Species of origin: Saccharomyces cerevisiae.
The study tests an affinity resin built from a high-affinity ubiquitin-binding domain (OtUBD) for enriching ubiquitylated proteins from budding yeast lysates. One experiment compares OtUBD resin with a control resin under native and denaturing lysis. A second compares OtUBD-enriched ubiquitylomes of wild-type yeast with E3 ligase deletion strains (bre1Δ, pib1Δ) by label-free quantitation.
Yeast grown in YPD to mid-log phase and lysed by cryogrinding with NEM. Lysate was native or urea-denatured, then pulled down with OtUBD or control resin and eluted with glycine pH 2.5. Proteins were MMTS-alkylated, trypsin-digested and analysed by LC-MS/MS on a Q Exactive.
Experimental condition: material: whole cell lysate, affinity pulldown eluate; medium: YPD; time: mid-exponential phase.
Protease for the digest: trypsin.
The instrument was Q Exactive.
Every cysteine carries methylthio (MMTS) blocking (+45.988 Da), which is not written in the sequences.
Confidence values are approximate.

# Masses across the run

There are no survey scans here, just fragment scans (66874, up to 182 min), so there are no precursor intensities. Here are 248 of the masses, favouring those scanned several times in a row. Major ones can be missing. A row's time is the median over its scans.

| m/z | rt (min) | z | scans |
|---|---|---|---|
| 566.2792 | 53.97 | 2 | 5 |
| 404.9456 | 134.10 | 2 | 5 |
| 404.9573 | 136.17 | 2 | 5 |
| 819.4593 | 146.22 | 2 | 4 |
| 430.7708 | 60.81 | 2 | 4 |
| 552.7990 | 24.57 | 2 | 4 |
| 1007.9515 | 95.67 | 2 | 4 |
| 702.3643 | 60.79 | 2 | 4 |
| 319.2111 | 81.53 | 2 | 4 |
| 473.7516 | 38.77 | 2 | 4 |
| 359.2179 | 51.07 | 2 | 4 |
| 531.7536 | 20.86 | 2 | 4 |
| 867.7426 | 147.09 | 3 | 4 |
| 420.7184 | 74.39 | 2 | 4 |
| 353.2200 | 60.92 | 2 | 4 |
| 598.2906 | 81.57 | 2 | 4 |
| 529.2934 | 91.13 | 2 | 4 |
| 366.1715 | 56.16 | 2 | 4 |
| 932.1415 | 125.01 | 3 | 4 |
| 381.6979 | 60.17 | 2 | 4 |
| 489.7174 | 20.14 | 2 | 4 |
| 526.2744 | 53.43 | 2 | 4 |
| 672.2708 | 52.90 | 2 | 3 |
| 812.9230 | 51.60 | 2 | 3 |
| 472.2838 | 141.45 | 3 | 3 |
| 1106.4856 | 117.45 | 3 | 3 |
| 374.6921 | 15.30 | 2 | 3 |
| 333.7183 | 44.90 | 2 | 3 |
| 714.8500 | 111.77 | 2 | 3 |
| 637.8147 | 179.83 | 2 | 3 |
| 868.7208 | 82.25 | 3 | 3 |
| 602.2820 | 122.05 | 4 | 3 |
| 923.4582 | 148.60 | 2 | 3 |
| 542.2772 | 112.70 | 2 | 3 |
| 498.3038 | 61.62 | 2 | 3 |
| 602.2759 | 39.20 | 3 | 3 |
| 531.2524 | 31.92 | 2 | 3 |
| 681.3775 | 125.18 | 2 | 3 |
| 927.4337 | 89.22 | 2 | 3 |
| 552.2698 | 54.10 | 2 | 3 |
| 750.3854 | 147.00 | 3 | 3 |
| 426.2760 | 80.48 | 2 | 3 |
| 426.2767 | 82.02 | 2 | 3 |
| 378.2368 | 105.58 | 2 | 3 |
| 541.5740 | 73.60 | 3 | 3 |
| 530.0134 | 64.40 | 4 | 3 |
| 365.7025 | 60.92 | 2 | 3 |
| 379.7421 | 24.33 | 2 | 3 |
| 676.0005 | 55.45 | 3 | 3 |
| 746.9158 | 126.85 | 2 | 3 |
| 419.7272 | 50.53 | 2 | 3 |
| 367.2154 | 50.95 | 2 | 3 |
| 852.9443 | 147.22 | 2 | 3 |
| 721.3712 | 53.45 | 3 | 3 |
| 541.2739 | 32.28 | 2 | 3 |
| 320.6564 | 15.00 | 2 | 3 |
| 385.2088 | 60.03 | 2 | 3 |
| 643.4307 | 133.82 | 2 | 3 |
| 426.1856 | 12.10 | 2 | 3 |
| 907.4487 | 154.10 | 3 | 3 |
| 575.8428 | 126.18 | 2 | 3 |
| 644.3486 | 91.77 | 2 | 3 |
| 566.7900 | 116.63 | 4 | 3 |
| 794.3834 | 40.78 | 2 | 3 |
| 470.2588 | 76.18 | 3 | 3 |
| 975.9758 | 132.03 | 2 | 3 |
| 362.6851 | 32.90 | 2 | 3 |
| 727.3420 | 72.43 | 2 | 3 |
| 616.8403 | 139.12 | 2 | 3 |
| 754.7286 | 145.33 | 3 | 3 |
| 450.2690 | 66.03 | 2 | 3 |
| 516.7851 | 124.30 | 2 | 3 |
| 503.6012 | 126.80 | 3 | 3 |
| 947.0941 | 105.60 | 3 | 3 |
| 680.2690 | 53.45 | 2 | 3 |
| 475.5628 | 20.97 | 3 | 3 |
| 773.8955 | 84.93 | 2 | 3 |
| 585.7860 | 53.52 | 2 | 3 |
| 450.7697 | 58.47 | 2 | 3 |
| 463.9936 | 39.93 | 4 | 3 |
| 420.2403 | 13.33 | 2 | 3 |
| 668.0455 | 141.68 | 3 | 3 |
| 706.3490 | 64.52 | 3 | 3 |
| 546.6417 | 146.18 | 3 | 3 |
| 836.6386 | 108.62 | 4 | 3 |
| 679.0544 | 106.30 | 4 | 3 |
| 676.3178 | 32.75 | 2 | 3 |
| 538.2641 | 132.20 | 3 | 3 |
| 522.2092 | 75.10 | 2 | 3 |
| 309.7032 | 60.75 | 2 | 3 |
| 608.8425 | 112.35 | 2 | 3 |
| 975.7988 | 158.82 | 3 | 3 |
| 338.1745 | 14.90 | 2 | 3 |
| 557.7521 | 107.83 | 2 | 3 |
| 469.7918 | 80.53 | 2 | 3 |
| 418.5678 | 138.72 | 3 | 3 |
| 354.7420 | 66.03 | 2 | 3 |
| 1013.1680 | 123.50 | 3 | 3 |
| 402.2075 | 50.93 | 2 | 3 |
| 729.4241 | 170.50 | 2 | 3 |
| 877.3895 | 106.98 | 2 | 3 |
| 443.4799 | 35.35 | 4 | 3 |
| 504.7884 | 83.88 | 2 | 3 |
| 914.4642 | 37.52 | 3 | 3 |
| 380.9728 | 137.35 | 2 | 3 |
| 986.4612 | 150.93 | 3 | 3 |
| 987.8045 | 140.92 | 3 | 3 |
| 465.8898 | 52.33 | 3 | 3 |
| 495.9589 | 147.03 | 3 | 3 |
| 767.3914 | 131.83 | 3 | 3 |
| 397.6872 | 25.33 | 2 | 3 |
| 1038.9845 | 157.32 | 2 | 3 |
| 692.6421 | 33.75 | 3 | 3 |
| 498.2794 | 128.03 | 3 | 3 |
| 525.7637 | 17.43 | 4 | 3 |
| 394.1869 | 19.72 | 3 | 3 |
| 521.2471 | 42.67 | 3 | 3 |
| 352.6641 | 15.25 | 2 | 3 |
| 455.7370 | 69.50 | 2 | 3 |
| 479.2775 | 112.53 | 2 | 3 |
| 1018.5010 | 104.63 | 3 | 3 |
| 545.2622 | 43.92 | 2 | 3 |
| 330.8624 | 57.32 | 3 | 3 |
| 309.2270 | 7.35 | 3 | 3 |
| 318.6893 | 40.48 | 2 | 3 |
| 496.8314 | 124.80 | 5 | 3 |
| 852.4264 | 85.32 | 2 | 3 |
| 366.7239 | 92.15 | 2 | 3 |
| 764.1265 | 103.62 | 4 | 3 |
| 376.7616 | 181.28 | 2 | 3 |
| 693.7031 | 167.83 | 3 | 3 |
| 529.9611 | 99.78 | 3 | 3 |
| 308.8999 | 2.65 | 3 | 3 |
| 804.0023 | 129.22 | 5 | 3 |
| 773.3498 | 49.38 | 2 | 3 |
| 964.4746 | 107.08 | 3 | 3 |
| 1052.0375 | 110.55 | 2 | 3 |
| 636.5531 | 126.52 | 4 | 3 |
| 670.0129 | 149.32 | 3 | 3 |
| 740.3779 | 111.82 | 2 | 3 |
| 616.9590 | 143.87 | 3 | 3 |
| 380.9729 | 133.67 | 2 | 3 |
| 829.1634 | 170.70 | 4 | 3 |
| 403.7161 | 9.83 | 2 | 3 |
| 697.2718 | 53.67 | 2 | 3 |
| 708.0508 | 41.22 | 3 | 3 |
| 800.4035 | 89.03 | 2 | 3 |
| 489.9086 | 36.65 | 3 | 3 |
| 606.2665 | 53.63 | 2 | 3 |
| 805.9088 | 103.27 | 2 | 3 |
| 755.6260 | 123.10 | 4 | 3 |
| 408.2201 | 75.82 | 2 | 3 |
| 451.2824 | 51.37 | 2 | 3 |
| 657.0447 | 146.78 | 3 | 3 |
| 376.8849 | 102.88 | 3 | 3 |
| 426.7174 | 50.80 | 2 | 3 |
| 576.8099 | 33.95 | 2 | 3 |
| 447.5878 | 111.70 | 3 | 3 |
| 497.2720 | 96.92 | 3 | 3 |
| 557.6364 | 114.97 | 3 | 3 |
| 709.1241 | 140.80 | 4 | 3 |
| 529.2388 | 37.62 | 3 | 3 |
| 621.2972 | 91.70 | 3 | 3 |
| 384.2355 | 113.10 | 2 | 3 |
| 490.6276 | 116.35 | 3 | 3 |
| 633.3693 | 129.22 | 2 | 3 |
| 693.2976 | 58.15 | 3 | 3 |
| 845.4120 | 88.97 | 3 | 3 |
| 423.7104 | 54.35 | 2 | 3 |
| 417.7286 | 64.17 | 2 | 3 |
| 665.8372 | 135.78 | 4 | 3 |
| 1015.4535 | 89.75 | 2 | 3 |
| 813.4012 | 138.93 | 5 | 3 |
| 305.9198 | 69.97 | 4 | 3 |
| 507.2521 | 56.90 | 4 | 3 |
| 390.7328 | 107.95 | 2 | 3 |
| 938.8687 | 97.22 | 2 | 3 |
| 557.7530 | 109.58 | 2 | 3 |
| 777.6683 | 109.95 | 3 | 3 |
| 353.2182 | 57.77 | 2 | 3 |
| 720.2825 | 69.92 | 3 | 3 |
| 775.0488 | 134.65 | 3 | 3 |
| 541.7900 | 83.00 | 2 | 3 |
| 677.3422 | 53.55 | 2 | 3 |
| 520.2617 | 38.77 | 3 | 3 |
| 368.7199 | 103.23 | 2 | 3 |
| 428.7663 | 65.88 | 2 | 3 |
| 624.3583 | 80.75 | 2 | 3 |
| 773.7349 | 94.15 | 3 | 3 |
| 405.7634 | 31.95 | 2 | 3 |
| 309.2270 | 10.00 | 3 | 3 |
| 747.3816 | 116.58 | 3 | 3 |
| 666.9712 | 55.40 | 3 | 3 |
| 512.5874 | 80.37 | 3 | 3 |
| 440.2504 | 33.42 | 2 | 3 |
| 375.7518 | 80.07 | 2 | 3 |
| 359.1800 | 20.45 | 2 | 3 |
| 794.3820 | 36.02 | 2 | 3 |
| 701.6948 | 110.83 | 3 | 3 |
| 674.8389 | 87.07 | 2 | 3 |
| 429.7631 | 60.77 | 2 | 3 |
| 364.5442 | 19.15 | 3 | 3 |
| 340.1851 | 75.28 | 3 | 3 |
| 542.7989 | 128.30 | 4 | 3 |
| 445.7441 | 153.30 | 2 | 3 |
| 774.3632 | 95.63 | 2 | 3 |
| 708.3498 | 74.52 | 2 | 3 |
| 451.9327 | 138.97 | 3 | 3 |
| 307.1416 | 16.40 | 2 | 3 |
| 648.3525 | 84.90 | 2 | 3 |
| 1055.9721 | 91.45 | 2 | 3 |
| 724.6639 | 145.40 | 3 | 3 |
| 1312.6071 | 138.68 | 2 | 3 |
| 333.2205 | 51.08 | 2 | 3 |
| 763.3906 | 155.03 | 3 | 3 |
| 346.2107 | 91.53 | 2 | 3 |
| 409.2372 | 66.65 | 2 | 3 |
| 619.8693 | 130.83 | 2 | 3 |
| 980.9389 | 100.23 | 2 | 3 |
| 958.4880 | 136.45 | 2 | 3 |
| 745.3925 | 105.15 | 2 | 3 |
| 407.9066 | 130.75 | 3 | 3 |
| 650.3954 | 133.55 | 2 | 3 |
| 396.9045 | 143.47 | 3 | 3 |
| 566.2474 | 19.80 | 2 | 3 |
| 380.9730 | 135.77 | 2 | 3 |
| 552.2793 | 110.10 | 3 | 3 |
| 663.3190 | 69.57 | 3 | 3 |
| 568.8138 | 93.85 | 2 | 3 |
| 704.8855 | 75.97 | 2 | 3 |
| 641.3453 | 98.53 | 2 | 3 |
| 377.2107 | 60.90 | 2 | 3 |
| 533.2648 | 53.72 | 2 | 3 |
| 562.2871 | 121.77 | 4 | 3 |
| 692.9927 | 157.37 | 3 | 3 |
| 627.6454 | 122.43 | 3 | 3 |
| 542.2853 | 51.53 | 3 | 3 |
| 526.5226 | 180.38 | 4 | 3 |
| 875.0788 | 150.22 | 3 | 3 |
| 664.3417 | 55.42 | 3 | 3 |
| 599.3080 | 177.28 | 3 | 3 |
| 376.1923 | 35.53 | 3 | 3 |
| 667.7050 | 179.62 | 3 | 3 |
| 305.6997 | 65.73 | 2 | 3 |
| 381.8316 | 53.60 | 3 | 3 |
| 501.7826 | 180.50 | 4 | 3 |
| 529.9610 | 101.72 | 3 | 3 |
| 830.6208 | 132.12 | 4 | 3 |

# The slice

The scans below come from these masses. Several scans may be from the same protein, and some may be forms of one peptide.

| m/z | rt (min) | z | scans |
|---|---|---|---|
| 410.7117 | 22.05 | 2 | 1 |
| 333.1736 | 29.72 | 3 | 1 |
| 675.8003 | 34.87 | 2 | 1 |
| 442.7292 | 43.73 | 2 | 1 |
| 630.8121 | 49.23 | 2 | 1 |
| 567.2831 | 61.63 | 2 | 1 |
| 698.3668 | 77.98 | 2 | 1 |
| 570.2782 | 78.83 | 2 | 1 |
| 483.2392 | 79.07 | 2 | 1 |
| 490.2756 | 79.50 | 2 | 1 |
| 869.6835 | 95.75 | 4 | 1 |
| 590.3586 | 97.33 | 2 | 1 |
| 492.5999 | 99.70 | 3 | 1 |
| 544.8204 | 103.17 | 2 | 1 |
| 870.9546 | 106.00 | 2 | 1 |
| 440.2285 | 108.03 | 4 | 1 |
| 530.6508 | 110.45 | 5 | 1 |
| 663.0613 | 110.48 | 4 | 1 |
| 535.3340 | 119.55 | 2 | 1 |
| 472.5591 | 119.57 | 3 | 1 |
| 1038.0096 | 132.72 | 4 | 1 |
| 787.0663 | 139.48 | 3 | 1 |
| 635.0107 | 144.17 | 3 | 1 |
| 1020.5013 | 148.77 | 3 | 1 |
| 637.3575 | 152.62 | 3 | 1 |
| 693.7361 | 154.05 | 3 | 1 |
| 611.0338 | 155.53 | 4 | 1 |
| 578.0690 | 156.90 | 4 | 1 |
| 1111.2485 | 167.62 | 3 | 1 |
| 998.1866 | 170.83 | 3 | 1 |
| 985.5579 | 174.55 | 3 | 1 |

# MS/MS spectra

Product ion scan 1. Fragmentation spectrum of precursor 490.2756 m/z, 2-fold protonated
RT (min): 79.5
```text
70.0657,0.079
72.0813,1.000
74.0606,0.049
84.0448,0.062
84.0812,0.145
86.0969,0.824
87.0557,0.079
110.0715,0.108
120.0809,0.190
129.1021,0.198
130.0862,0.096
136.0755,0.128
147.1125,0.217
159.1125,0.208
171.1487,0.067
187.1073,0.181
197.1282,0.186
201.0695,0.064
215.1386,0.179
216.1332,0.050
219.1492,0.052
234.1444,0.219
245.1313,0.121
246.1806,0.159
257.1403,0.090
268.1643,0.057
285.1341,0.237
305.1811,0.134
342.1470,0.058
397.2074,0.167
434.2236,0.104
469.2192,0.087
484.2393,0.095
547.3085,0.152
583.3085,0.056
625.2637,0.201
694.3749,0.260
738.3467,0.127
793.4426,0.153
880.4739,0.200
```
Peptide call: VSVFLEGTK (prob. 0.99)
From: tRNA wybutosine-synthesizing protein 3 (TYW3, P53177)
Peak identities: y1 +K at 147.1125, y3 +GT at 305.1811, y4 +E at 434.2236, y5 +L at 547.3085, y6 +F at 694.3749, y7 +V at 793.4426, y8 +S at 880.4739, b2 +VS at 187.1073, y1-H2O at 129.1021, y1-NH3 at 130.0862, b3-H2O at 268.1643, a2 at 159.1125, imm(V) at 72.0813, imm(T) at 74.0606, imm(E-H2O) at 84.0448, imm(K-NH3) at 84.0812, imm(L/I) at 86.0969, imm(F) at 120.0809

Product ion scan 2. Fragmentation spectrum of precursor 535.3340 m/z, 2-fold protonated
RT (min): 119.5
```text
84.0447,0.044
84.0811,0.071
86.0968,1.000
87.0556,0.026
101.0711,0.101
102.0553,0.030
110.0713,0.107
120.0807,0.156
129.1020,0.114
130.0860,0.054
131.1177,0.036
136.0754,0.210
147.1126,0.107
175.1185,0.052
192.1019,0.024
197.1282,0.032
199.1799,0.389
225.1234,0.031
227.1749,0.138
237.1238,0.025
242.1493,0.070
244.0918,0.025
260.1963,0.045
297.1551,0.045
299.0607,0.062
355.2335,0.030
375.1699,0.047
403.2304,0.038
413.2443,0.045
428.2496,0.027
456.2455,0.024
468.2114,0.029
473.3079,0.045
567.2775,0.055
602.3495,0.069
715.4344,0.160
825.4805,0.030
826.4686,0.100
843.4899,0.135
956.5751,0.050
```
Peptide call: ILQLENVLK (prob. 0.99)
From: Translation initiation factor RLI1 (RLI1, Q03195)
Peak identities: y1 +K at 147.1126, y2 +L at 260.1963, y4 +NV at 473.3079, y5 +E at 602.3495, y6 +L at 715.4344, y7 +Q at 843.4899, y8 +L at 956.5751, b2 +IL at 227.1749, b3 +Q at 355.2335, y1-H2O at 129.1020, y1-NH3 at 130.0860, y7-H2O at 825.4805, y7-NH3 at 826.4686, y7-H2O²⁺ at 413.2443, a2 at 199.1799, internal LQ at 242.1493, internal EN at 244.0918, internal LENV at 456.2455, imm(E-H2O) at 84.0447, imm(K-NH3) at 84.0811, imm(L/I) at 86.0968, imm(N) at 87.0556, imm(Q) at 101.0711, imm(E) at 102.0553

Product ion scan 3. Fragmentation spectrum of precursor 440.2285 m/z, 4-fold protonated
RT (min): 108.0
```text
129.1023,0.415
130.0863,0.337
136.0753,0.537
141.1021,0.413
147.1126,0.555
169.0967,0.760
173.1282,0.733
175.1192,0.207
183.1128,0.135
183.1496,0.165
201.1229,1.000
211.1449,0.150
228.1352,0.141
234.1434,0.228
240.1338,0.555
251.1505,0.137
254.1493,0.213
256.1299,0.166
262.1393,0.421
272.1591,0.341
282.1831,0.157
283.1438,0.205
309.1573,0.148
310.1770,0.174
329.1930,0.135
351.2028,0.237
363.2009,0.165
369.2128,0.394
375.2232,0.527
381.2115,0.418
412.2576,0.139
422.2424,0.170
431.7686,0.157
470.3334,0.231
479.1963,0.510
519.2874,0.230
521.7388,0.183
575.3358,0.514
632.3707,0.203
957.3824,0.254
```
Peptide call: YFHEHENIISILDK (prob. 0.90)
From: Mitogen-activated protein kinase KSS1 (KSS1, P14681)
Peak identities: y1 +K at 147.1126, y2 +D at 262.1393, y3 +L at 375.2232, y5 +SI at 575.3358, b7 at 957.3824, b7²⁺ at 479.1963, y1-H2O at 129.1023, y1-NH3 at 130.0863, a2 at 283.1438, imm(Y) at 136.0753

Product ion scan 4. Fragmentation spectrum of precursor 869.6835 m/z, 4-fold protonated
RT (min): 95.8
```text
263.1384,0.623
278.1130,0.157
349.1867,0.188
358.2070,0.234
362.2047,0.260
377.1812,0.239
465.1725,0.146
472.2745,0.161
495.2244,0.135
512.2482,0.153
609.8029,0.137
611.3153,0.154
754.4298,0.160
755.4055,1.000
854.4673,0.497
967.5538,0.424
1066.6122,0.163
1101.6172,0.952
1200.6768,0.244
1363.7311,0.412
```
Peptide call: YVVVHRPHDDPSFYDTDASAHVLVPVSNPNK (prob. 0.90)
From: Protein LTV1 (LTV1, P34078)
Peak identities: y3 +PNK at 358.2070, y7 at 755.4055, y8 +V at 854.4673, y9 +L at 967.5538, y10 +V at 1066.6122, b2 +YV at 263.1384, b3 +V at 362.2047, b6 +VHR at 754.4298, b10²⁺ at 609.8029, internal PHDD at 465.1725, internal PSFY at 495.2244

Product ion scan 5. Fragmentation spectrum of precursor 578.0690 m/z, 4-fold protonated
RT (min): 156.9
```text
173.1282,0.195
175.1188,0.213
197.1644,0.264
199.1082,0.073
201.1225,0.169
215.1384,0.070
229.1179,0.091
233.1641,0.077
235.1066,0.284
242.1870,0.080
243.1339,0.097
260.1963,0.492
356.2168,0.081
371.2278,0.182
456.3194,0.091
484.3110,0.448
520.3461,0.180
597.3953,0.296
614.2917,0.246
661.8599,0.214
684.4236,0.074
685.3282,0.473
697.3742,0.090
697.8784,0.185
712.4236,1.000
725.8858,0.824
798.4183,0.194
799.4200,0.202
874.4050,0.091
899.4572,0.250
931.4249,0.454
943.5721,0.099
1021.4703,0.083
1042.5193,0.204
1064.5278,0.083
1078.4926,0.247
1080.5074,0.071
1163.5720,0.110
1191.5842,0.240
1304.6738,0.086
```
Peptide call: KIELLDFGASRPFAEDFILK (prob. 0.99)
From: Atypical kinase COQ8, mitochondrial (COQ8, P27697)
Peak identities: y2 +LK at 260.1963, y4 +FI at 520.3461, y11²⁺ at 661.8599, y12²⁺ +A at 697.3742, y13²⁺ +G at 725.8858, y14²⁺ +F at 799.4200, b2 +KI at 242.1870, b3 +E at 371.2278, b4 +L at 484.3110, b5 +L at 597.3953, b6 +D at 712.4236, a4 at 456.3194, a6 at 684.4236, internal LD-CO at 201.1225, internal IE-CO at 215.1384, internal LD at 229.1179, internal IE at 243.1339, internal IEL at 356.2168

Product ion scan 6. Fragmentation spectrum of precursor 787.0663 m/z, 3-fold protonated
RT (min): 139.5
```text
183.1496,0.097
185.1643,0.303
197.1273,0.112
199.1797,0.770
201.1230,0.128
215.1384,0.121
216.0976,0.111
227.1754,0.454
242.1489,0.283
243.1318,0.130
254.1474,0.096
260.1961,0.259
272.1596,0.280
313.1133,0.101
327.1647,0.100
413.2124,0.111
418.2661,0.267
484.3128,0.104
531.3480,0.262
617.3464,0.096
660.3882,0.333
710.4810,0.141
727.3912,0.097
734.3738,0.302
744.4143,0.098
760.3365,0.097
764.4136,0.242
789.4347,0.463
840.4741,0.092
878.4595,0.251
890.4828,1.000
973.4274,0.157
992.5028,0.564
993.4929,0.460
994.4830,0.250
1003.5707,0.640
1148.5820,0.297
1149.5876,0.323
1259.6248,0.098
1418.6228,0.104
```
Peptide call: SKEELFYENSQLTEEISALK at M+1 (prob. 0.85)
From: E3 ubiquitin-protein ligase BRE1 (BRE1, Q07457)
Peak identities: y2 +LK at 260.1961, y4 +SA at 418.2661, y5 +I at 531.3480, y6 +E at 660.3882, y7 +E at 789.4347, y8 +T at 890.4828, y9 +L at 1003.5707, b6 at 734.3738, y4-NH3²⁺ at 201.1230, b3-H2O at 327.1647, internal ISA-H2O at 254.1474, internal ISA at 272.1596

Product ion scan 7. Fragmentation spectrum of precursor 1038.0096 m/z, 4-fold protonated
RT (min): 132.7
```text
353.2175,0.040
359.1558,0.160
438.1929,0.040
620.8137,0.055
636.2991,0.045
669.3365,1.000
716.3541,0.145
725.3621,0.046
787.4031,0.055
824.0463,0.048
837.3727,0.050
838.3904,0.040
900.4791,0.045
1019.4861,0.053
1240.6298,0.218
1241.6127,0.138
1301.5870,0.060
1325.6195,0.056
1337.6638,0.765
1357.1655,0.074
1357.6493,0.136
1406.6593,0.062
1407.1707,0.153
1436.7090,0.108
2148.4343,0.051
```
Peptide call: unknown

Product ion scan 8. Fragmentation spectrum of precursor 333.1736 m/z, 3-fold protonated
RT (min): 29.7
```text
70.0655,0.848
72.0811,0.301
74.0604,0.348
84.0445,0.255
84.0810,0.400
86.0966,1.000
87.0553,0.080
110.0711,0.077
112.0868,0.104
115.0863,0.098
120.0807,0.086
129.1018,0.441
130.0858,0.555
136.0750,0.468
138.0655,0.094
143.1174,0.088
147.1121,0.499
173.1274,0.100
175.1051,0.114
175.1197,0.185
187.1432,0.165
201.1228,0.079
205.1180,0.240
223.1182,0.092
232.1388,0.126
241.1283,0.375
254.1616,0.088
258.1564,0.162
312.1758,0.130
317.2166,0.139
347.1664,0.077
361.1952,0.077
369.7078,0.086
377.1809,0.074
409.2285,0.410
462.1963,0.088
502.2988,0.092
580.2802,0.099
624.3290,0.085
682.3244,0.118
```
Peptide call: TTLSADPHR (prob. 0.98)
From: Phosphoenolpyruvate carboxykinase (ATP) (PCK1, P10963)
Peak identities: y1 +R at 175.1197, y2 +H at 312.1758, y3 +P at 409.2285, y3²⁺ at 205.1180, y6 +SAD at 682.3244, a1 at 74.0604, a2 at 175.1051, imm(P) at 70.0655, imm(L/I) at 86.0966, imm(H) at 110.0711, imm(R-NH3) at 112.0868

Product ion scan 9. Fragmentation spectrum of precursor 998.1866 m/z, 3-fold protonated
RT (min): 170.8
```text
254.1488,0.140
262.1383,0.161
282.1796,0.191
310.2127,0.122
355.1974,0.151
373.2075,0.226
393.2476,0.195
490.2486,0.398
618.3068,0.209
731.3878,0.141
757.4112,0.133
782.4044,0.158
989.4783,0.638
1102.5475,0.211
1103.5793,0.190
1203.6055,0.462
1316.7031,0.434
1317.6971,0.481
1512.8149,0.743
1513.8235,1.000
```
Peptide call: GTITYYTSFYPALPVLTLEEIQDLDK at M+2 (prob. 0.90)
From: Tricalbin-1 (TCB1, Q12466)
Peak identities: y2 +DK at 262.1383, y4 +DL at 490.2486, y5 +Q at 618.3068, y6 +I at 731.3878, y8 +EE at 989.4783, y9 +L at 1102.5475, y10 +T at 1203.6055, y11 +L at 1316.7031, y13 +PV at 1512.8149, b4 at 373.2075, b3-H2O at 254.1488, b4-H2O at 355.1974, internal PAL at 282.1796, internal LPV at 310.2127, y11 isotope at 1317.6971, y13 isotope at 1513.8235

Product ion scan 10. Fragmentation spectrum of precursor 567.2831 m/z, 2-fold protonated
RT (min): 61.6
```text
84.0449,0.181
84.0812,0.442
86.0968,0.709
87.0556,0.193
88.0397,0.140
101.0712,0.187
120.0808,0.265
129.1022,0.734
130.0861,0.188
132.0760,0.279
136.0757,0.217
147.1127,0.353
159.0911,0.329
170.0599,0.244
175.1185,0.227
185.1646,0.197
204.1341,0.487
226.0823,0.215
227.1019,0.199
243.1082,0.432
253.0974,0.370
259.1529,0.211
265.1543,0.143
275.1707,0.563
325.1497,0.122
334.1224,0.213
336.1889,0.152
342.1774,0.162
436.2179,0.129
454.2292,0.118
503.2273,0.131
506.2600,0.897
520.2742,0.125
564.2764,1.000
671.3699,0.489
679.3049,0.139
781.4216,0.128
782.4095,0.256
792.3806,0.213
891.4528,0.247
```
Peptide call: NQVLDPYER (prob. 0.99)
From: Conserved oligomeric Golgi complex subunit 5 (COG5, P53951)
Peak identities: y1 +R at 175.1185, y4 +PYE at 564.2764, y5 +D at 679.3049, y6 +L at 792.3806, y7 +V at 891.4528, b2 +NQ at 243.1082, b3 +V at 342.1774, b2-NH3 at 226.0823, b3-NH3 at 325.1497, a1 at 87.0556, imm(E-H2O) at 84.0449, imm(L/I) at 86.0968, imm(D) at 88.0397, imm(Q) at 101.0712, imm(Y) at 136.0757

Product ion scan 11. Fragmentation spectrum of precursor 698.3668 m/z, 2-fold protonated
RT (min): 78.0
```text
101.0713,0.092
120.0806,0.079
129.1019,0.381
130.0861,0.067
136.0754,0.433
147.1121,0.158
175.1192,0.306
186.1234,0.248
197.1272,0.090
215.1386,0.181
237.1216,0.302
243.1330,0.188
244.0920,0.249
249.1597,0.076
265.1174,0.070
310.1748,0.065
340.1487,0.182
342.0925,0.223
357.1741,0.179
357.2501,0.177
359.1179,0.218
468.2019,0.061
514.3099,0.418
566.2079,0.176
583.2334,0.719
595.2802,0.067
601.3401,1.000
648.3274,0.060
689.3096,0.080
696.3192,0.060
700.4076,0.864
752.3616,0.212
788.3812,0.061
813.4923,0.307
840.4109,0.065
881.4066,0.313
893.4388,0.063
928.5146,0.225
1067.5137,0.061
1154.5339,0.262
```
Peptide call: [Gln->pyro-Glu]-QLDQDIVSPNKR (prob. 0.99)
From: Conserved oligomeric Golgi complex subunit 5 (COG5, P53951)
Peak identities: y1 +R at 175.1192, y4 +PNK at 514.3099, y5 +S at 601.3401, y6 +V at 700.4076, y7 +I at 813.4923, y8 +D at 928.5146, b3 +[Gln->pyro-Glu]-QLD at 340.1487, b4 +Q at 468.2019, b5 +D at 583.2334, b6 +I at 696.3192, b5-NH3 at 566.2079, a2 at 197.1272, internal DQ at 244.0920, internal LDQ at 357.1741, internal DQD at 359.1179, imm(Q) at 101.0713

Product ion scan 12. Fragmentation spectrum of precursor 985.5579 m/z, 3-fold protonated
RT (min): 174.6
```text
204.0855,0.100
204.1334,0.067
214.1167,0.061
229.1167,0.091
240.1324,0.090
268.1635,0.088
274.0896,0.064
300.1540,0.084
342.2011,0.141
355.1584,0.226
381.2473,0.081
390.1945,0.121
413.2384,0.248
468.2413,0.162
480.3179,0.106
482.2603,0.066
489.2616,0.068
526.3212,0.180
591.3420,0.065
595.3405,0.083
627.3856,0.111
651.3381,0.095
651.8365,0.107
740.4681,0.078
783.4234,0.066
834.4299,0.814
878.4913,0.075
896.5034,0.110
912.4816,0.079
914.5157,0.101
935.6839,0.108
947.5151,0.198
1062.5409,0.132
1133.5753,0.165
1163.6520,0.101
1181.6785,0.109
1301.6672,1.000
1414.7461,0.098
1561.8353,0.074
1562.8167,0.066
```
Peptide call: LDIALSTSLPVALVFLPAADIPTFVGEGK (prob. 0.99)
From: ATP phosphoribosyltransferase (HIS1, P00498)
Peak identities: y2 +GK at 204.1334, y4 +GE at 390.1945, y5 +V at 489.2616, y8 +PTF at 834.4299, y9 +I at 947.5151, y10 +D at 1062.5409, y11 +A at 1133.5753, y13 +PA at 1301.6672, y13²⁺ at 651.3381, y14 +L at 1414.7461, y15 +F at 1561.8353, b2 +LD at 229.1167, b3 +I at 342.2011, b4 +A at 413.2384, b5 +L at 526.3212, b9 at 914.5157, b12 +PVA at 1181.6785, y17-H2O²⁺ at 878.4913, b6-H2O at 595.3405, b8-H2O at 783.4234, b9-H2O at 896.5034, b12-H2O at 1163.6520, internal PAA at 240.1324, internal PVA at 268.1635, internal DIA at 300.1540, internal PAAD at 355.1584, internal LPVA at 381.2473, internal PAADI at 468.2413, internal PVALV at 480.3179, internal PVALVF at 627.3856, y13²⁺ isotope at 651.8365

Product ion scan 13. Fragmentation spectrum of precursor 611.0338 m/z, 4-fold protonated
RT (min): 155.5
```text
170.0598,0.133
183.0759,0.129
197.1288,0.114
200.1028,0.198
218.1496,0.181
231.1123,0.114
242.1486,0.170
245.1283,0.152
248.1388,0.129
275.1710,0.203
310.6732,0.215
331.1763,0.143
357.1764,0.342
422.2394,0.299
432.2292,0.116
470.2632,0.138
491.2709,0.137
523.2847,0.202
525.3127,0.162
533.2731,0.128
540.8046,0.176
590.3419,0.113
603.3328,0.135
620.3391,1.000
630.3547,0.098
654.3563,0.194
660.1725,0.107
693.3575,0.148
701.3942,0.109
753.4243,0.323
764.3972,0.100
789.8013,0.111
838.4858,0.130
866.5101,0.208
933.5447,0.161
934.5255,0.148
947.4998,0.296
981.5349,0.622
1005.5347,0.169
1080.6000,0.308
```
Peptide call: no reliable match

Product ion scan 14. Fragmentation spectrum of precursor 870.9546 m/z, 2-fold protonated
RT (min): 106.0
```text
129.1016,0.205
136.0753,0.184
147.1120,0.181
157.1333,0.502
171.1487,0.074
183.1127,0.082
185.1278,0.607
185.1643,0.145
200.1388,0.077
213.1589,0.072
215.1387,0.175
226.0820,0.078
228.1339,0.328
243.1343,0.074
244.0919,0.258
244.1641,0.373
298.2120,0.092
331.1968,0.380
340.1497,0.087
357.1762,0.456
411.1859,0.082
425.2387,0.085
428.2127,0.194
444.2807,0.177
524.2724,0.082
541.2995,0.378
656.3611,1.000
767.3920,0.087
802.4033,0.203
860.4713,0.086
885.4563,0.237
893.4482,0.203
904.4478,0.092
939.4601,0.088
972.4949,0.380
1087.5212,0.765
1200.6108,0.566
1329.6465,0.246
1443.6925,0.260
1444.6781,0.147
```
Peptide call: AILNEIDSTQPDLSPK (prob. 0.99)
From: tRNA wybutosine-synthesizing protein 3 (TYW3, P53177)
Peak identities: y1 +K at 147.1120, y2 +P at 244.1641, y3 +S at 331.1968, y4 +L at 444.2807, y6 +PD at 656.3611, y8 +TQ at 885.4563, y9 +S at 972.4949, y10 +D at 1087.5212, y11 +I at 1200.6108, y12 +E at 1329.6465, y13 +N at 1443.6925, b2 +AI at 185.1278, b3 +L at 298.2120, b5 +NE at 541.2995, y1-H2O at 129.1016, y7-NH3 at 767.3920, b5-NH3 at 524.2724, a2 at 157.1333, internal LN-CO at 200.1388, internal EI-CO at 215.1387, internal NE-H2O at 226.0820, internal LN at 228.1339, internal EI at 243.1343, internal NE at 244.0919, internal LNE at 357.1762

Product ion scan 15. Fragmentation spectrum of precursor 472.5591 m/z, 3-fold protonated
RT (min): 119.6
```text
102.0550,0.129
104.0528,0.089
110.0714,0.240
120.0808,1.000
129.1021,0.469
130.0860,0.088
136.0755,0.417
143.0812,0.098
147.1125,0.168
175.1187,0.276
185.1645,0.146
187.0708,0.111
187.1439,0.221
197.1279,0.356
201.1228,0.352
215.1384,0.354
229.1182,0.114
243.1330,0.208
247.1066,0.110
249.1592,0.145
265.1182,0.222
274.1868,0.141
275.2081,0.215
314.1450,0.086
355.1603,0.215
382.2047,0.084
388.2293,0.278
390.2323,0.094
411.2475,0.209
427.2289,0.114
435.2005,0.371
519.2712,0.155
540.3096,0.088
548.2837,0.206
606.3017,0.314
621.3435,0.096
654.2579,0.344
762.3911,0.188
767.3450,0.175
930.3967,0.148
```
Peptide call: ELIEYLCDDKK at M+1 (prob. 0.99)
From: Flap endonuclease 1 (RAD27, P26793)
Peak identities: y1 +K at 147.1125, y2 +K at 275.2081, y3 +D at 390.2323, y5 +CD at 654.2579, y6 +L at 767.3450, y7 +Y at 930.3967, b2 +EL at 243.1330, y1-H2O at 129.1021, y1-NH3 at 130.0860, a1 at 102.0550, a2 at 215.1384, imm(Y) at 136.0755

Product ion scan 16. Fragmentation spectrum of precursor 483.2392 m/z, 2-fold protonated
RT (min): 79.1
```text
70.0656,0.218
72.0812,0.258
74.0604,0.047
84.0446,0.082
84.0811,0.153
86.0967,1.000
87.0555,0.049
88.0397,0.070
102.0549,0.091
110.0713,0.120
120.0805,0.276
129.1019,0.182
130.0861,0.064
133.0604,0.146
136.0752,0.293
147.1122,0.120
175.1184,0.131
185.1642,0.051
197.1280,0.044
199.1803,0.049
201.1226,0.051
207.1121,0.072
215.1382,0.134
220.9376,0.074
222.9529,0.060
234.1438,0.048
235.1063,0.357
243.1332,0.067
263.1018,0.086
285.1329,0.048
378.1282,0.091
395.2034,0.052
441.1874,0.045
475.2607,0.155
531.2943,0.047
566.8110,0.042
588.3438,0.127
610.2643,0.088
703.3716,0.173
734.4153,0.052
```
Peptide call: DFDISVNR (prob. 0.98)
From: Conserved oligomeric Golgi complex subunit 5 (COG5, P53951)
Peak identities: y1 +R at 175.1184, y4 +SVN at 475.2607, y5 +I at 588.3438, y6 +D at 703.3716, b2 +DF at 263.1018, b3 +D at 378.1282, a1 at 88.0397, a2 at 235.1063, internal IS at 201.1226, imm(V) at 72.0812, imm(L/I) at 86.0967, imm(N) at 87.0555, imm(F) at 120.0805

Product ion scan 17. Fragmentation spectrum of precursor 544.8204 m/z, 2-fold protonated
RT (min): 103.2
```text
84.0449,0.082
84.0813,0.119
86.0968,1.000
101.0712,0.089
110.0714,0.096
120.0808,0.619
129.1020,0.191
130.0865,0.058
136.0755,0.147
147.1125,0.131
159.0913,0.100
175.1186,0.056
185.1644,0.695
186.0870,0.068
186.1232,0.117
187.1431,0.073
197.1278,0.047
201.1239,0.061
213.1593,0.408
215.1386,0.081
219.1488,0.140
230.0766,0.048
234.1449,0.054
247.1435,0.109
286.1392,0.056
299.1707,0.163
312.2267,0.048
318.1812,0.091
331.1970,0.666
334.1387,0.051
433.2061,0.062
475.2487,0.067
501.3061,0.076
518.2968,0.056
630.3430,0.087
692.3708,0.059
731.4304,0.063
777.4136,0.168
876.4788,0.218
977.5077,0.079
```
Peptide call: VIVFEGIPSK (prob. 0.99)
From: Translation initiation factor RLI1 (RLI1, Q03195)
Peak identities: y1 +K at 147.1125, y2 +S at 234.1449, y3 +P at 331.1970, y5 +GI at 501.3061, y6 +E at 630.3430, y7 +F at 777.4136, y8 +V at 876.4788, b2 +VI at 213.1593, b3 +V at 312.2267, y1-H2O at 129.1020, y1-NH3 at 130.0865, a2 at 185.1644, internal VF-CO at 219.1488, internal VF at 247.1435, internal FEG at 334.1387, internal VFEG at 433.2061, imm(E-H2O) at 84.0449, imm(K-NH3) at 84.0813, imm(L/I) at 86.0968, imm(F) at 120.0808

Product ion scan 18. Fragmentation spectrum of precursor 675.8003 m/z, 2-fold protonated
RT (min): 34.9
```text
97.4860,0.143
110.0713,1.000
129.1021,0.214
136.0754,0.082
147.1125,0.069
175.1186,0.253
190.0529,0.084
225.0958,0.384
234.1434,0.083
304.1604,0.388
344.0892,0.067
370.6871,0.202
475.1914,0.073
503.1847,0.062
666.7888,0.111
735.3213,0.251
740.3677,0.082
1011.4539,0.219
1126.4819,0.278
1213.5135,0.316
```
Peptide call: HSDYITSQDER (prob. 0.99)
From: Protein KTI12 (KTI12, P34253)
Peak identities: y1 +R at 175.1186, y2 +E at 304.1604, y6 at 735.3213, y8 +YI at 1011.4539, y9 +D at 1126.4819, y10 +S at 1213.5135, b2 +HS at 225.0958, b4 +DY at 503.1847, a4 at 475.1914, precursor-H2O²⁺ at 666.7888, imm(H) at 110.0713, imm(Y) at 136.0754

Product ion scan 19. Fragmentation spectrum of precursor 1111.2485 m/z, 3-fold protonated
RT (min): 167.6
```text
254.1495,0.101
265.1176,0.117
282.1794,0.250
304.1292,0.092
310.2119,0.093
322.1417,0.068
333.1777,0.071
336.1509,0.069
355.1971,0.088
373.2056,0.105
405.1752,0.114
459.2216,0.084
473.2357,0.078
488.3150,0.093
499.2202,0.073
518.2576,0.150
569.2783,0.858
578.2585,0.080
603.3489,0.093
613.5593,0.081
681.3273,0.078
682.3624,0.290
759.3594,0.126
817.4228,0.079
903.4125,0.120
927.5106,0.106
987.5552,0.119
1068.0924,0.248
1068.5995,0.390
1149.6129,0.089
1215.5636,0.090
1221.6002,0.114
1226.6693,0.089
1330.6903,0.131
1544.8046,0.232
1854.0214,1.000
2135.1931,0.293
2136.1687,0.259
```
Peptide call: GTITYYTSFYPALPVLTLEEIQDLDKVNK (prob. 0.90)
From: Tricalbin-1 (TCB1, Q12466)
Peak identities: y4 at 488.3150, y5 +D at 603.3489, y11 at 1330.6903, y13 +TL at 1544.8046, y16 +PVL at 1854.0214, y16²⁺ at 927.5106, y19 +PAL at 2135.1931, y19²⁺ at 1068.0924, y20²⁺ +Y at 1149.6129, b4 at 373.2056, b3-H2O at 254.1495, b4-H2O at 355.1971, b5-H2O at 518.2576, b6-H2O at 681.3273, internal TY at 265.1176, internal PAL at 282.1794, internal LPV at 310.2119, internal TSF at 336.1509, y19²⁺ isotope at 1068.5995

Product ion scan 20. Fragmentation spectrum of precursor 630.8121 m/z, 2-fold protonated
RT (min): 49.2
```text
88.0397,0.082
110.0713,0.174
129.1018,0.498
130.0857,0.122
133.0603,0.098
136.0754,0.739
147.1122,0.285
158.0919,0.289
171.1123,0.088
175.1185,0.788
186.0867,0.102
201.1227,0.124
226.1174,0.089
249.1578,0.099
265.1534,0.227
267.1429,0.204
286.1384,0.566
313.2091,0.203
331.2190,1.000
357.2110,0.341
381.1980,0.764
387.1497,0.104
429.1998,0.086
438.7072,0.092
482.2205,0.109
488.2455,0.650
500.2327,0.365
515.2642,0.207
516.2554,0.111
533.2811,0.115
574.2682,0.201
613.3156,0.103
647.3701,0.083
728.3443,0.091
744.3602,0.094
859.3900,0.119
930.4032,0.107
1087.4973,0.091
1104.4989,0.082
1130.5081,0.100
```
Peptide call: IGDVDIDSDRR (prob. 0.99)
From: Arginine permease CAN1 (CAN1, P04817)
Peak identities: y1 +R at 175.1185, y2 +R at 331.2190, y4 +SD at 533.2811, y6²⁺ +ID at 381.1980, y7²⁺ +D at 438.7072, y8²⁺ +V at 488.2455, y10²⁺ +GD at 574.2682, b2 +IG at 171.1123, b3 +D at 286.1384, b5 +VD at 500.2327, b6 +I at 613.3156, b7 +D at 728.3443, b9 +SD at 930.4032, y1-NH3 at 158.0919, y2-H2O at 313.2091, y4-H2O at 515.2642, y4-NH3 at 516.2554, y6-NH3 at 744.3602, y7-NH3 at 859.3900, y10-NH3 at 1130.5081, b5-H2O at 482.2205, internal GDVD at 387.1497, imm(D) at 88.0397

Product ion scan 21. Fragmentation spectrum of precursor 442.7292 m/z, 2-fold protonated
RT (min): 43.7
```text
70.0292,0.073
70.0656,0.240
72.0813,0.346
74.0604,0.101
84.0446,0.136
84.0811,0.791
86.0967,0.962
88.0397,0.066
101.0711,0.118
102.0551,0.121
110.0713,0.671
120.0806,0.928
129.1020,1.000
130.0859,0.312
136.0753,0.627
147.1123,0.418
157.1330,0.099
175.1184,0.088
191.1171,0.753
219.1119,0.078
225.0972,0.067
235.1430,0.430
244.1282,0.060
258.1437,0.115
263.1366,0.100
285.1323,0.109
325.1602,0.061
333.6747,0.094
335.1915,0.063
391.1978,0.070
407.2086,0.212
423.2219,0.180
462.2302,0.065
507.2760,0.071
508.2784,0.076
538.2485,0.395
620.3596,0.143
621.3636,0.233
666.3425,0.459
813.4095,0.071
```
Peptide call: AFKDFEK (prob. 0.99)
From: ATP-dependent RNA helicase SUB2 (SUB2, Q07478)
Peak identities: y1 +K at 147.1123, y3 +FE at 423.2219, y4 +D at 538.2485, y5 +K at 666.3425, y5²⁺ at 333.6747, y6 +F at 813.4095, y6²⁺ at 407.2086, b2 +AF at 219.1119, b4 +KD at 462.2302, y1-H2O at 129.1020, y1-NH3 at 130.0859, y2-H2O at 258.1437, y5-NH3²⁺ at 325.1602, a2 at 191.1171, internal FKD at 391.1978, imm(E-H2O) at 84.0446, imm(K-NH3) at 84.0811, imm(D) at 88.0397, imm(E) at 102.0551, imm(F) at 120.0806

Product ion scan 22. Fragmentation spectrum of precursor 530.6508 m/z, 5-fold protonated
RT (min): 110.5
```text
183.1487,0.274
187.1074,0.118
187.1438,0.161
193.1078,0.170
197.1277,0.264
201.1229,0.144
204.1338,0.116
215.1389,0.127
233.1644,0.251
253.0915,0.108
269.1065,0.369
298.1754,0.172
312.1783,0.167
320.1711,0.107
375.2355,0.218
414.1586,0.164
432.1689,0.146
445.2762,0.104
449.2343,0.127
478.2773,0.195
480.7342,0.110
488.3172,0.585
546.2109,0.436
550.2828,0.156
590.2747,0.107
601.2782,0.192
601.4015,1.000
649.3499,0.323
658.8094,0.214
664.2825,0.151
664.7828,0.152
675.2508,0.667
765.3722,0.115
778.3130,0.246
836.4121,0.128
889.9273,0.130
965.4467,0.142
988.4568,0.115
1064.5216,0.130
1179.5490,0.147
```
Peptide call: HMYNEPVTTLFHDVEASQTHHR (prob. 0.99)
From: Arginine permease CAN1 (CAN1, P04817)
Peak identities: y2 +HR at 312.1783, y3 +H at 449.2343, y4 +T at 550.2828, y6 +SQ at 765.3722, y7 +A at 836.4121, y8 +E at 965.4467, y9 +V at 1064.5216, y10 +D at 1179.5490, y10²⁺ at 590.2747, y11²⁺ +H at 658.8094, y15²⁺ at 889.9273, b2 +HM at 269.1065, b3 +Y at 432.1689, b4 +N at 546.2109, b5 +E at 675.2508, b3-H2O at 414.1586, internal PVT at 298.1754

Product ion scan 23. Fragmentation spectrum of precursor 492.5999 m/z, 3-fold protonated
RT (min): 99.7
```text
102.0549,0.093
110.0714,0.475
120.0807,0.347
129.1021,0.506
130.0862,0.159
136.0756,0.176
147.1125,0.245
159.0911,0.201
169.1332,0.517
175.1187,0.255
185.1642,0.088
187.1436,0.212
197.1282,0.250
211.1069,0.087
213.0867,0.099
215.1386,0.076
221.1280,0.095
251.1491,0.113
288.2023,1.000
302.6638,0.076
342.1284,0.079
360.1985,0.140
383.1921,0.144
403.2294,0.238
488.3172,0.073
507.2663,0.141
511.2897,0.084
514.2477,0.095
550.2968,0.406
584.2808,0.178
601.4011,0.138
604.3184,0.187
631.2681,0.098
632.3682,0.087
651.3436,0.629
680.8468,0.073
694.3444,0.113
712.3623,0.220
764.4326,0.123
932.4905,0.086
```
Peptide call: NSKPVGELTFDLR (prob. 0.99)
From: Tricalbin-1 (TCB1, Q12466) (or a close relative)
Peak identities: y1 +R at 175.1187, y2 +L at 288.2023, y3 +D at 403.2294, y4 +F at 550.2968, y5 +T at 651.3436, y6 +L at 764.4326, b7 at 712.3623, y8-H2O at 932.4905, b7-H2O at 694.3444, internal PV-CO at 169.1332, internal LT-CO at 187.1436, internal PV at 197.1282, internal LT at 215.1386, internal PVGE at 383.1921, imm(E) at 102.0549, imm(F) at 120.0807

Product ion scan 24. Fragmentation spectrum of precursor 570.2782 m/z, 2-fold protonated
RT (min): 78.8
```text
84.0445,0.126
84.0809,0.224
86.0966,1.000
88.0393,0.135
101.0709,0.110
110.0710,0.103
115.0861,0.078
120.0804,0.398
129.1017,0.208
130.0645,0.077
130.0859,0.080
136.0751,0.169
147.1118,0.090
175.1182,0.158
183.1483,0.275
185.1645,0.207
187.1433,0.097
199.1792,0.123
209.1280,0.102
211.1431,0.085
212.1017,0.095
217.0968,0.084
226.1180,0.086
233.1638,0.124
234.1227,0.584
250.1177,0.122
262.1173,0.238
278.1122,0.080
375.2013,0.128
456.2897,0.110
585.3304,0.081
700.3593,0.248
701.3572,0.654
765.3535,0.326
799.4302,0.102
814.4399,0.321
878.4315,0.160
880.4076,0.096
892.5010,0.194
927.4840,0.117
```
Peptide call: NFISENIM[Oxidation]R (prob. 0.90)
From: Atypical kinase COQ8, mitochondrial (COQ8, P27697)
Peak identities: y1 +R at 175.1182, y6 at 765.3535, y7 +I at 878.4315, b2 +NF at 262.1173, b3 +I at 375.2013, y6-CH4SO at 701.3572, y7-CH4SO at 814.4399, a2 at 234.1227, imm(E-H2O) at 84.0445, imm(L/I) at 86.0966, imm(F) at 120.0804

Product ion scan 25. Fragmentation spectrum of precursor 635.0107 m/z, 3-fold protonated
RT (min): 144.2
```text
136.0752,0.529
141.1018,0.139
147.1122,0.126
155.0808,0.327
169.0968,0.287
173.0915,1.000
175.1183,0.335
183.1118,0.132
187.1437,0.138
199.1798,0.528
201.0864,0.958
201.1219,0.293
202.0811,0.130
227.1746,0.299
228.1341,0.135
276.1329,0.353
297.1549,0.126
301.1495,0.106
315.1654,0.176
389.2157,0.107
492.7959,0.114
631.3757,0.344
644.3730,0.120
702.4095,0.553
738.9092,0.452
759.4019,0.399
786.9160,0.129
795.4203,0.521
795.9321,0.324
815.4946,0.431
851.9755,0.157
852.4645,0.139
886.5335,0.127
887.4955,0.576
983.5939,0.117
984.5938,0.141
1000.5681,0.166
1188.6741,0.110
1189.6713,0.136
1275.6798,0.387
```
Peptide call: AEINSLSSTIKDLENIR (prob. 0.99)
From: E3 ubiquitin-protein ligase BRE1 (BRE1, Q07457)
Peak identities: y1 +R at 175.1183, y5 at 644.3730, y6 +D at 759.4019, y7 +K at 887.4955, y8 +I at 1000.5681, y10 +ST at 1188.6741, y11 +S at 1275.6798, y14²⁺ +NSL at 795.4203, y15²⁺ +I at 851.9755, b2 +AE at 201.0864, y14-NH3²⁺ at 786.9160, a2 at 173.0915, internal SL-H2O at 183.1118, internal SL at 201.1219, internal NS at 202.0811, internal IN at 228.1341, internal INS-H2O at 297.1549, internal INS at 315.1654, y10 isotope at 1189.6713

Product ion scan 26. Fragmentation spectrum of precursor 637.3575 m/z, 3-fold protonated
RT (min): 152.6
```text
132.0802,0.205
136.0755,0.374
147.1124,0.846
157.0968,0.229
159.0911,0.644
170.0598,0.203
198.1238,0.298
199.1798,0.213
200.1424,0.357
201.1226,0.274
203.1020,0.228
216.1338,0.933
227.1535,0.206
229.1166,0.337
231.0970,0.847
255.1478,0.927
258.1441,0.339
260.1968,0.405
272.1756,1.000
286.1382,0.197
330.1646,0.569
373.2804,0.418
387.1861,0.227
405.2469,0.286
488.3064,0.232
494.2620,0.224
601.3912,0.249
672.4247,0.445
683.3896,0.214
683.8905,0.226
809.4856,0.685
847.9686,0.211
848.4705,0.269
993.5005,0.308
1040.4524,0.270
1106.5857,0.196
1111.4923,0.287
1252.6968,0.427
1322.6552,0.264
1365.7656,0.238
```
Peptide call: SKTEVLSDLQHAIDILK (prob. 0.99)
From: E3 ubiquitin-protein ligase BRE1 (BRE1, Q07457)
Peak identities: y1 +K at 147.1124, y2 +L at 260.1968, y3 +I at 373.2804, y4 +D at 488.3064, y5 +I at 601.3912, y6 +A at 672.4247, y7 +H at 809.4856, y7²⁺ at 405.2469, y11 at 1252.6968, y12 +L at 1365.7656, y12²⁺ at 683.3896, y15²⁺ +TEV at 847.9686, b2 +SK at 216.1338, b2-H2O at 198.1238, internal TEV at 330.1646, y12²⁺ isotope at 683.8905, y15²⁺ isotope at 848.4705

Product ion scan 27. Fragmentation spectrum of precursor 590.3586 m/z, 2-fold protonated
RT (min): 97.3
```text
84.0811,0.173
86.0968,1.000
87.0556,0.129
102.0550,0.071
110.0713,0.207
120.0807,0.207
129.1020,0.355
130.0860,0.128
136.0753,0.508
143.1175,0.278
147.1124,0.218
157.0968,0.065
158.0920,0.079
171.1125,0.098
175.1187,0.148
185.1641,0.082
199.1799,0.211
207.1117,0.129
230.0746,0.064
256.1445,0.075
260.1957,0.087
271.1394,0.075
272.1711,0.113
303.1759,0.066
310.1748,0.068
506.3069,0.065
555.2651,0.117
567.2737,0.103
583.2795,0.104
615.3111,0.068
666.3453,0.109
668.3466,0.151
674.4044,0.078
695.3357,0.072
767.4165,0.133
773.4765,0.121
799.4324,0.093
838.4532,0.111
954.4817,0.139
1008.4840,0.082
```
Peptide call: GVIHVITAELK (prob. 0.99)
From: Morphogenesis-related protein MSB1 (MSB1, P21339)
Peak identities: y1 +K at 147.1124, y2 +L at 260.1957, y6 at 674.4044, y7 +V at 773.4765, b2 +GV at 157.0968, b5 +IHV at 506.3069, y1-NH3 at 130.0860, a2 at 129.1020, imm(K-NH3) at 84.0811, imm(L/I) at 86.0968, imm(E) at 102.0550, imm(H) at 110.0713

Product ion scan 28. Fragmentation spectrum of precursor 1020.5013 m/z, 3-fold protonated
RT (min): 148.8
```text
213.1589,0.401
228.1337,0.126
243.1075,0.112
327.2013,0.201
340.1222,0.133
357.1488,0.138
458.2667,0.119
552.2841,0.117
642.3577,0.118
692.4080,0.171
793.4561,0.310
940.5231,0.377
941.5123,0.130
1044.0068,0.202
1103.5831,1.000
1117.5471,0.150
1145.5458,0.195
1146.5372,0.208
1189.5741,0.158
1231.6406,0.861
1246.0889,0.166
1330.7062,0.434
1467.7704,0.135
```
Peptide call: VINNQNSGFSTLSDDHVQYFTYQILR (prob. 0.90)
From: Mitogen-activated protein kinase KSS1 (KSS1, P14681)
Peak identities: y5 at 692.4080, y6 +T at 793.4561, y7 +F at 940.5231, y8 +Y at 1103.5831, y9 +Q at 1231.6406, y10 +V at 1330.7062, y11 +H at 1467.7704, y19²⁺ at 1145.5458, y21²⁺ +NS at 1246.0889, b2 +VI at 213.1589, b3 +N at 327.2013, internal IN at 228.1337, internal NQ at 243.1075, internal NNQ at 357.1488

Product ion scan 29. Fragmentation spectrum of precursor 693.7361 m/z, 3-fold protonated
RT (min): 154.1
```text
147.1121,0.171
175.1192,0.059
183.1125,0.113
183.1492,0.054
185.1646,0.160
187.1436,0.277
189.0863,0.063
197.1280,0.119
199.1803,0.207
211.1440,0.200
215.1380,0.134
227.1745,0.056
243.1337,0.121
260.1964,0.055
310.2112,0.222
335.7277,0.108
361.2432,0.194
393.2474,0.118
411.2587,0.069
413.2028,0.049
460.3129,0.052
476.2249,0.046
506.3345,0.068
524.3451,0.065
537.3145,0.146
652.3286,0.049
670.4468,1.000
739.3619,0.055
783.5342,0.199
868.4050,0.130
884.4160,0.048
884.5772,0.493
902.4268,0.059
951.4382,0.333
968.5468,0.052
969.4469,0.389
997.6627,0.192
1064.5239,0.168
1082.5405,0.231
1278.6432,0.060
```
Peptide call: KSTAYTSETILTIPLVTLK (prob. 0.99)
From: Morphogenesis-related protein MSB1 (MSB1, P21339)
Peak identities: y1 +K at 147.1121, y2 +L at 260.1964, y3 +T at 361.2432, y4 +V at 460.3129, y6 +PL at 670.4468, y6²⁺ at 335.7277, y7 +I at 783.5342, y8 +T at 884.5772, y9 +L at 997.6627, b6 at 652.3286, b7 +S at 739.3619, b8 +E at 868.4050, b9 +T at 969.4469, b10 +I at 1082.5405, b9-H2O at 951.4382, b9-H2O²⁺ at 476.2249, b10-H2O at 1064.5239, b12-H2O at 1278.6432, internal IP-CO at 183.1492, internal TI-CO at 187.1436, internal ST at 189.0863, internal TI-H2O at 197.1280, internal IL-CO at 199.1803, internal IP at 211.1440, internal TI at 215.1380, internal IL at 227.1745, internal PLV at 310.2112, internal PLVT at 411.2587, internal PLVTL at 524.3451

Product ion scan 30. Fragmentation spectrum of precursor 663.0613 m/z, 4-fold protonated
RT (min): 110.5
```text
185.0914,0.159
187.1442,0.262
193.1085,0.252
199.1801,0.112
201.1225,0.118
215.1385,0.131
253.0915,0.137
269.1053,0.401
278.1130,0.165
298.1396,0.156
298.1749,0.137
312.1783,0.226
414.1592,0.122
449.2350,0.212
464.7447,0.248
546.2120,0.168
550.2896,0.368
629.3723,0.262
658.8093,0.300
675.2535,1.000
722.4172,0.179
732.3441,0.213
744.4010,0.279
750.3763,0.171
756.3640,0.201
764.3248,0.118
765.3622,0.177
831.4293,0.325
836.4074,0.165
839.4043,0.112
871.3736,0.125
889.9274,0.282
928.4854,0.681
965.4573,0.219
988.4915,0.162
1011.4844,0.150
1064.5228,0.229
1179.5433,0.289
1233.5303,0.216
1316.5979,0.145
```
The same neutral mass as scan 22, at another charge and at about the same time. Shared peaks include that scan's y4, y6, y7, y8, y9, y10, y11²⁺ and y15²⁺.
Peptide call: HMYNEPVTTLFHDVEASQTHHR (prob. 0.99)
From: Arginine permease CAN1 (CAN1, P04817)
Peak identities: y2 +HR at 312.1783, y3 +H at 449.2350, y4 +T at 550.2896, y6 +SQ at 765.3622, y7 +A at 836.4074, y8 +E at 965.4573, y9 +V at 1064.5228, y10 +D at 1179.5433, y11 +H at 1316.5979, y11²⁺ at 658.8093, y12²⁺ +F at 732.3441, y14²⁺ +TL at 839.4043, y15²⁺ +T at 889.9274, b2 +HM at 269.1053, b4 +YN at 546.2120, b5 +E at 675.2535, b7 +PV at 871.3736, b3-H2O at 414.1592, internal TL-CO at 187.1442, internal VT at 201.1225, internal TL at 215.1385, internal HD at 253.0915, internal YN at 278.1130, internal PVT at 298.1749

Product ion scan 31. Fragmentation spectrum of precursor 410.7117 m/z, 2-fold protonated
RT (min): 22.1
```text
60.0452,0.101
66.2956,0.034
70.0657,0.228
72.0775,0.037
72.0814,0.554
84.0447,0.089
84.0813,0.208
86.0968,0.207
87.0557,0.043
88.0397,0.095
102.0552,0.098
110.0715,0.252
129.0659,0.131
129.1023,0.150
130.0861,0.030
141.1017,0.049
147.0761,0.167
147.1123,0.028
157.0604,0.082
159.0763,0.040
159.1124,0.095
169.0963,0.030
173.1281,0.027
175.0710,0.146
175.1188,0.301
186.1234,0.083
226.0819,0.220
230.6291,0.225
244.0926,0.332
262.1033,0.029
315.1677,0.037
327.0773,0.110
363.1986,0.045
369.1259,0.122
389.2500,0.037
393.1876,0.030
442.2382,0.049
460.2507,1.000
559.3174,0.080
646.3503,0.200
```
Peptide call: SSSVPTSR (prob. 0.99)
From: Atypical kinase COQ8, mitochondrial (COQ8, P27697)
Peak identities: y1 +R at 175.1188, y3 +TS at 363.1986, y4 +P at 460.2507, y4²⁺ at 230.6291, y5 +V at 559.3174, y6 +S at 646.3503, b2 +SS at 175.0710, b3 +S at 262.1033, y4-H2O at 442.2382, y6-NH3²⁺ at 315.1677, b2-H2O at 157.0604, b3-H2O at 244.0926, a1 at 60.0452, a2 at 147.0761, imm(P) at 70.0657, imm(V) at 72.0814

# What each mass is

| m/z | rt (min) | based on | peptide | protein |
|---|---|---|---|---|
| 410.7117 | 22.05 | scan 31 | SSSVPTSR | COQ8 |
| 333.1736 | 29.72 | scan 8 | TTLSADPHR | PCK1 |
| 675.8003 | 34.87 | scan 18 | HSDYITSQDER | KTI12 |
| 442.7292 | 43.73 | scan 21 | AFKDFEK | SUB2 |
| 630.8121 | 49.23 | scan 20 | IGDVDIDSDRR | CAN1 |
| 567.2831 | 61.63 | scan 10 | NQVLDPYER | COG5 |
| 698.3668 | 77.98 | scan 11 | [Gln->pyro-Glu]-QLDQDIVSPNKR | COG5 |
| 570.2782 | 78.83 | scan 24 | NFISENIM[Oxidation]R | COQ8 |
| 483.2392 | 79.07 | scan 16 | DFDISVNR | COG5 |
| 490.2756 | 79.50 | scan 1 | VSVFLEGTK | TYW3 |
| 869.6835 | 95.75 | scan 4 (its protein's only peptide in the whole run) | YVVVHRPHDDPSFYDTDASAHVLVPVSNPNK | LTV1 (rests on one peptide) |
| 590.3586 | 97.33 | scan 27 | GVIHVITAELK | MSB1 |
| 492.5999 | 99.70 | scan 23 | NSKPVGELTFDLR | TCB1 (or a close relative) |
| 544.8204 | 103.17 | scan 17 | VIVFEGIPSK | RLI1 |
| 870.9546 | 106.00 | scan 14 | AILNEIDSTQPDLSPK | TYW3 |
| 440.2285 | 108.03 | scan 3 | YFHEHENIISILDK | KSS1 |
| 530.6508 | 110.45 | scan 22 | HMYNEPVTTLFHDVEASQTHHR | CAN1 |
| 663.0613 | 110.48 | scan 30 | HMYNEPVTTLFHDVEASQTHHR | CAN1 |
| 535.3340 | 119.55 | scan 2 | ILQLENVLK | RLI1 |
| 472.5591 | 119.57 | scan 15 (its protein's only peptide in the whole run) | ELIEYLCDDKK at M+1 | RAD27 (rests on one peptide) |
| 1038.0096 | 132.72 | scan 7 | not assigned | - |
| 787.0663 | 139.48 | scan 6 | SKEELFYENSQLTEEISALK at M+1 | BRE1 |
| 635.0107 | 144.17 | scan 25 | AEINSLSSTIKDLENIR | BRE1 |
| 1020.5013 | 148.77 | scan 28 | VINNQNSGFSTLSDDHVQYFTYQILR | KSS1 |
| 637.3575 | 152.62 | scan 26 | SKTEVLSDLQHAIDILK | BRE1 |
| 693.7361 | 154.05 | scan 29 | KSTAYTSETILTIPLVTLK | MSB1 |
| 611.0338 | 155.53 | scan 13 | not assigned | - |
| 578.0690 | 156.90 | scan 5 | KIELLDFGASRPFAEDFILK | COQ8 |
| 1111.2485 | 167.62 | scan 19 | GTITYYTSFYPALPVLTLEEIQDLDKVNK | TCB1 |
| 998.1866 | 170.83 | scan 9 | GTITYYTSFYPALPVLTLEEIQDLDK at M+2 | TCB1 |
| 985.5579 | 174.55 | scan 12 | LDIALSTSLPVALVFLPAADIPTFVGEGK | HIS1 |

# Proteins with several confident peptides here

- Scans 1 and 14: 2 peptides of tRNA wybutosine-synthesizing protein 3 (TYW3, P53177). These scans cover residues 13-28 and 58-66 of its 273 residues.
- Scans 2 and 17: 2 peptides of Translation initiation factor RLI1 (RLI1, Q03195). These scans cover residues 208-216 and 538-547 of its 608 residues.
- Scans 3 and 28: 2 peptides of Mitogen-activated protein kinase KSS1 (KSS1, P14681). These scans cover residues 65-78 and 104-129 of its 368 residues.
- Scans 5, 24 and 31: 3 peptides of Atypical kinase COQ8, mitochondrial (COQ8, P27697). These scans cover residues 67-74, 323-331 and 360-379 of its 501 residues.
- Scans 6, 25 and 26: 3 peptides of E3 ubiquitin-protein ligase BRE1 (BRE1, Q07457). These scans cover residues 149-168, 265-281 and 403-419 of its 700 residues.
- Scans 9, 19 and 23: 3 peptides of Tricalbin-1 (TCB1, Q12466). These scans cover residues 493-505 and 778-806 of its 1186 residues. 1 of the peptides could also come from a close relative.
- Scans 10, 11 and 16: 3 peptides of Conserved oligomeric Golgi complex subunit 5 (COG5, P53951). These scans cover residues 107-115, 188-199 and 347-354 of its 403 residues.
- Scans 20, 22 and 30: 2 peptides of Arginine permease CAN1 (CAN1, P04817). These scans cover residues 14-35 and 556-566 of its 590 residues.
- Scans 27 and 29: 2 peptides of Morphogenesis-related protein MSB1 (MSB1, P21339). These scans cover residues 76-86 and 310-328 of its 1137 residues.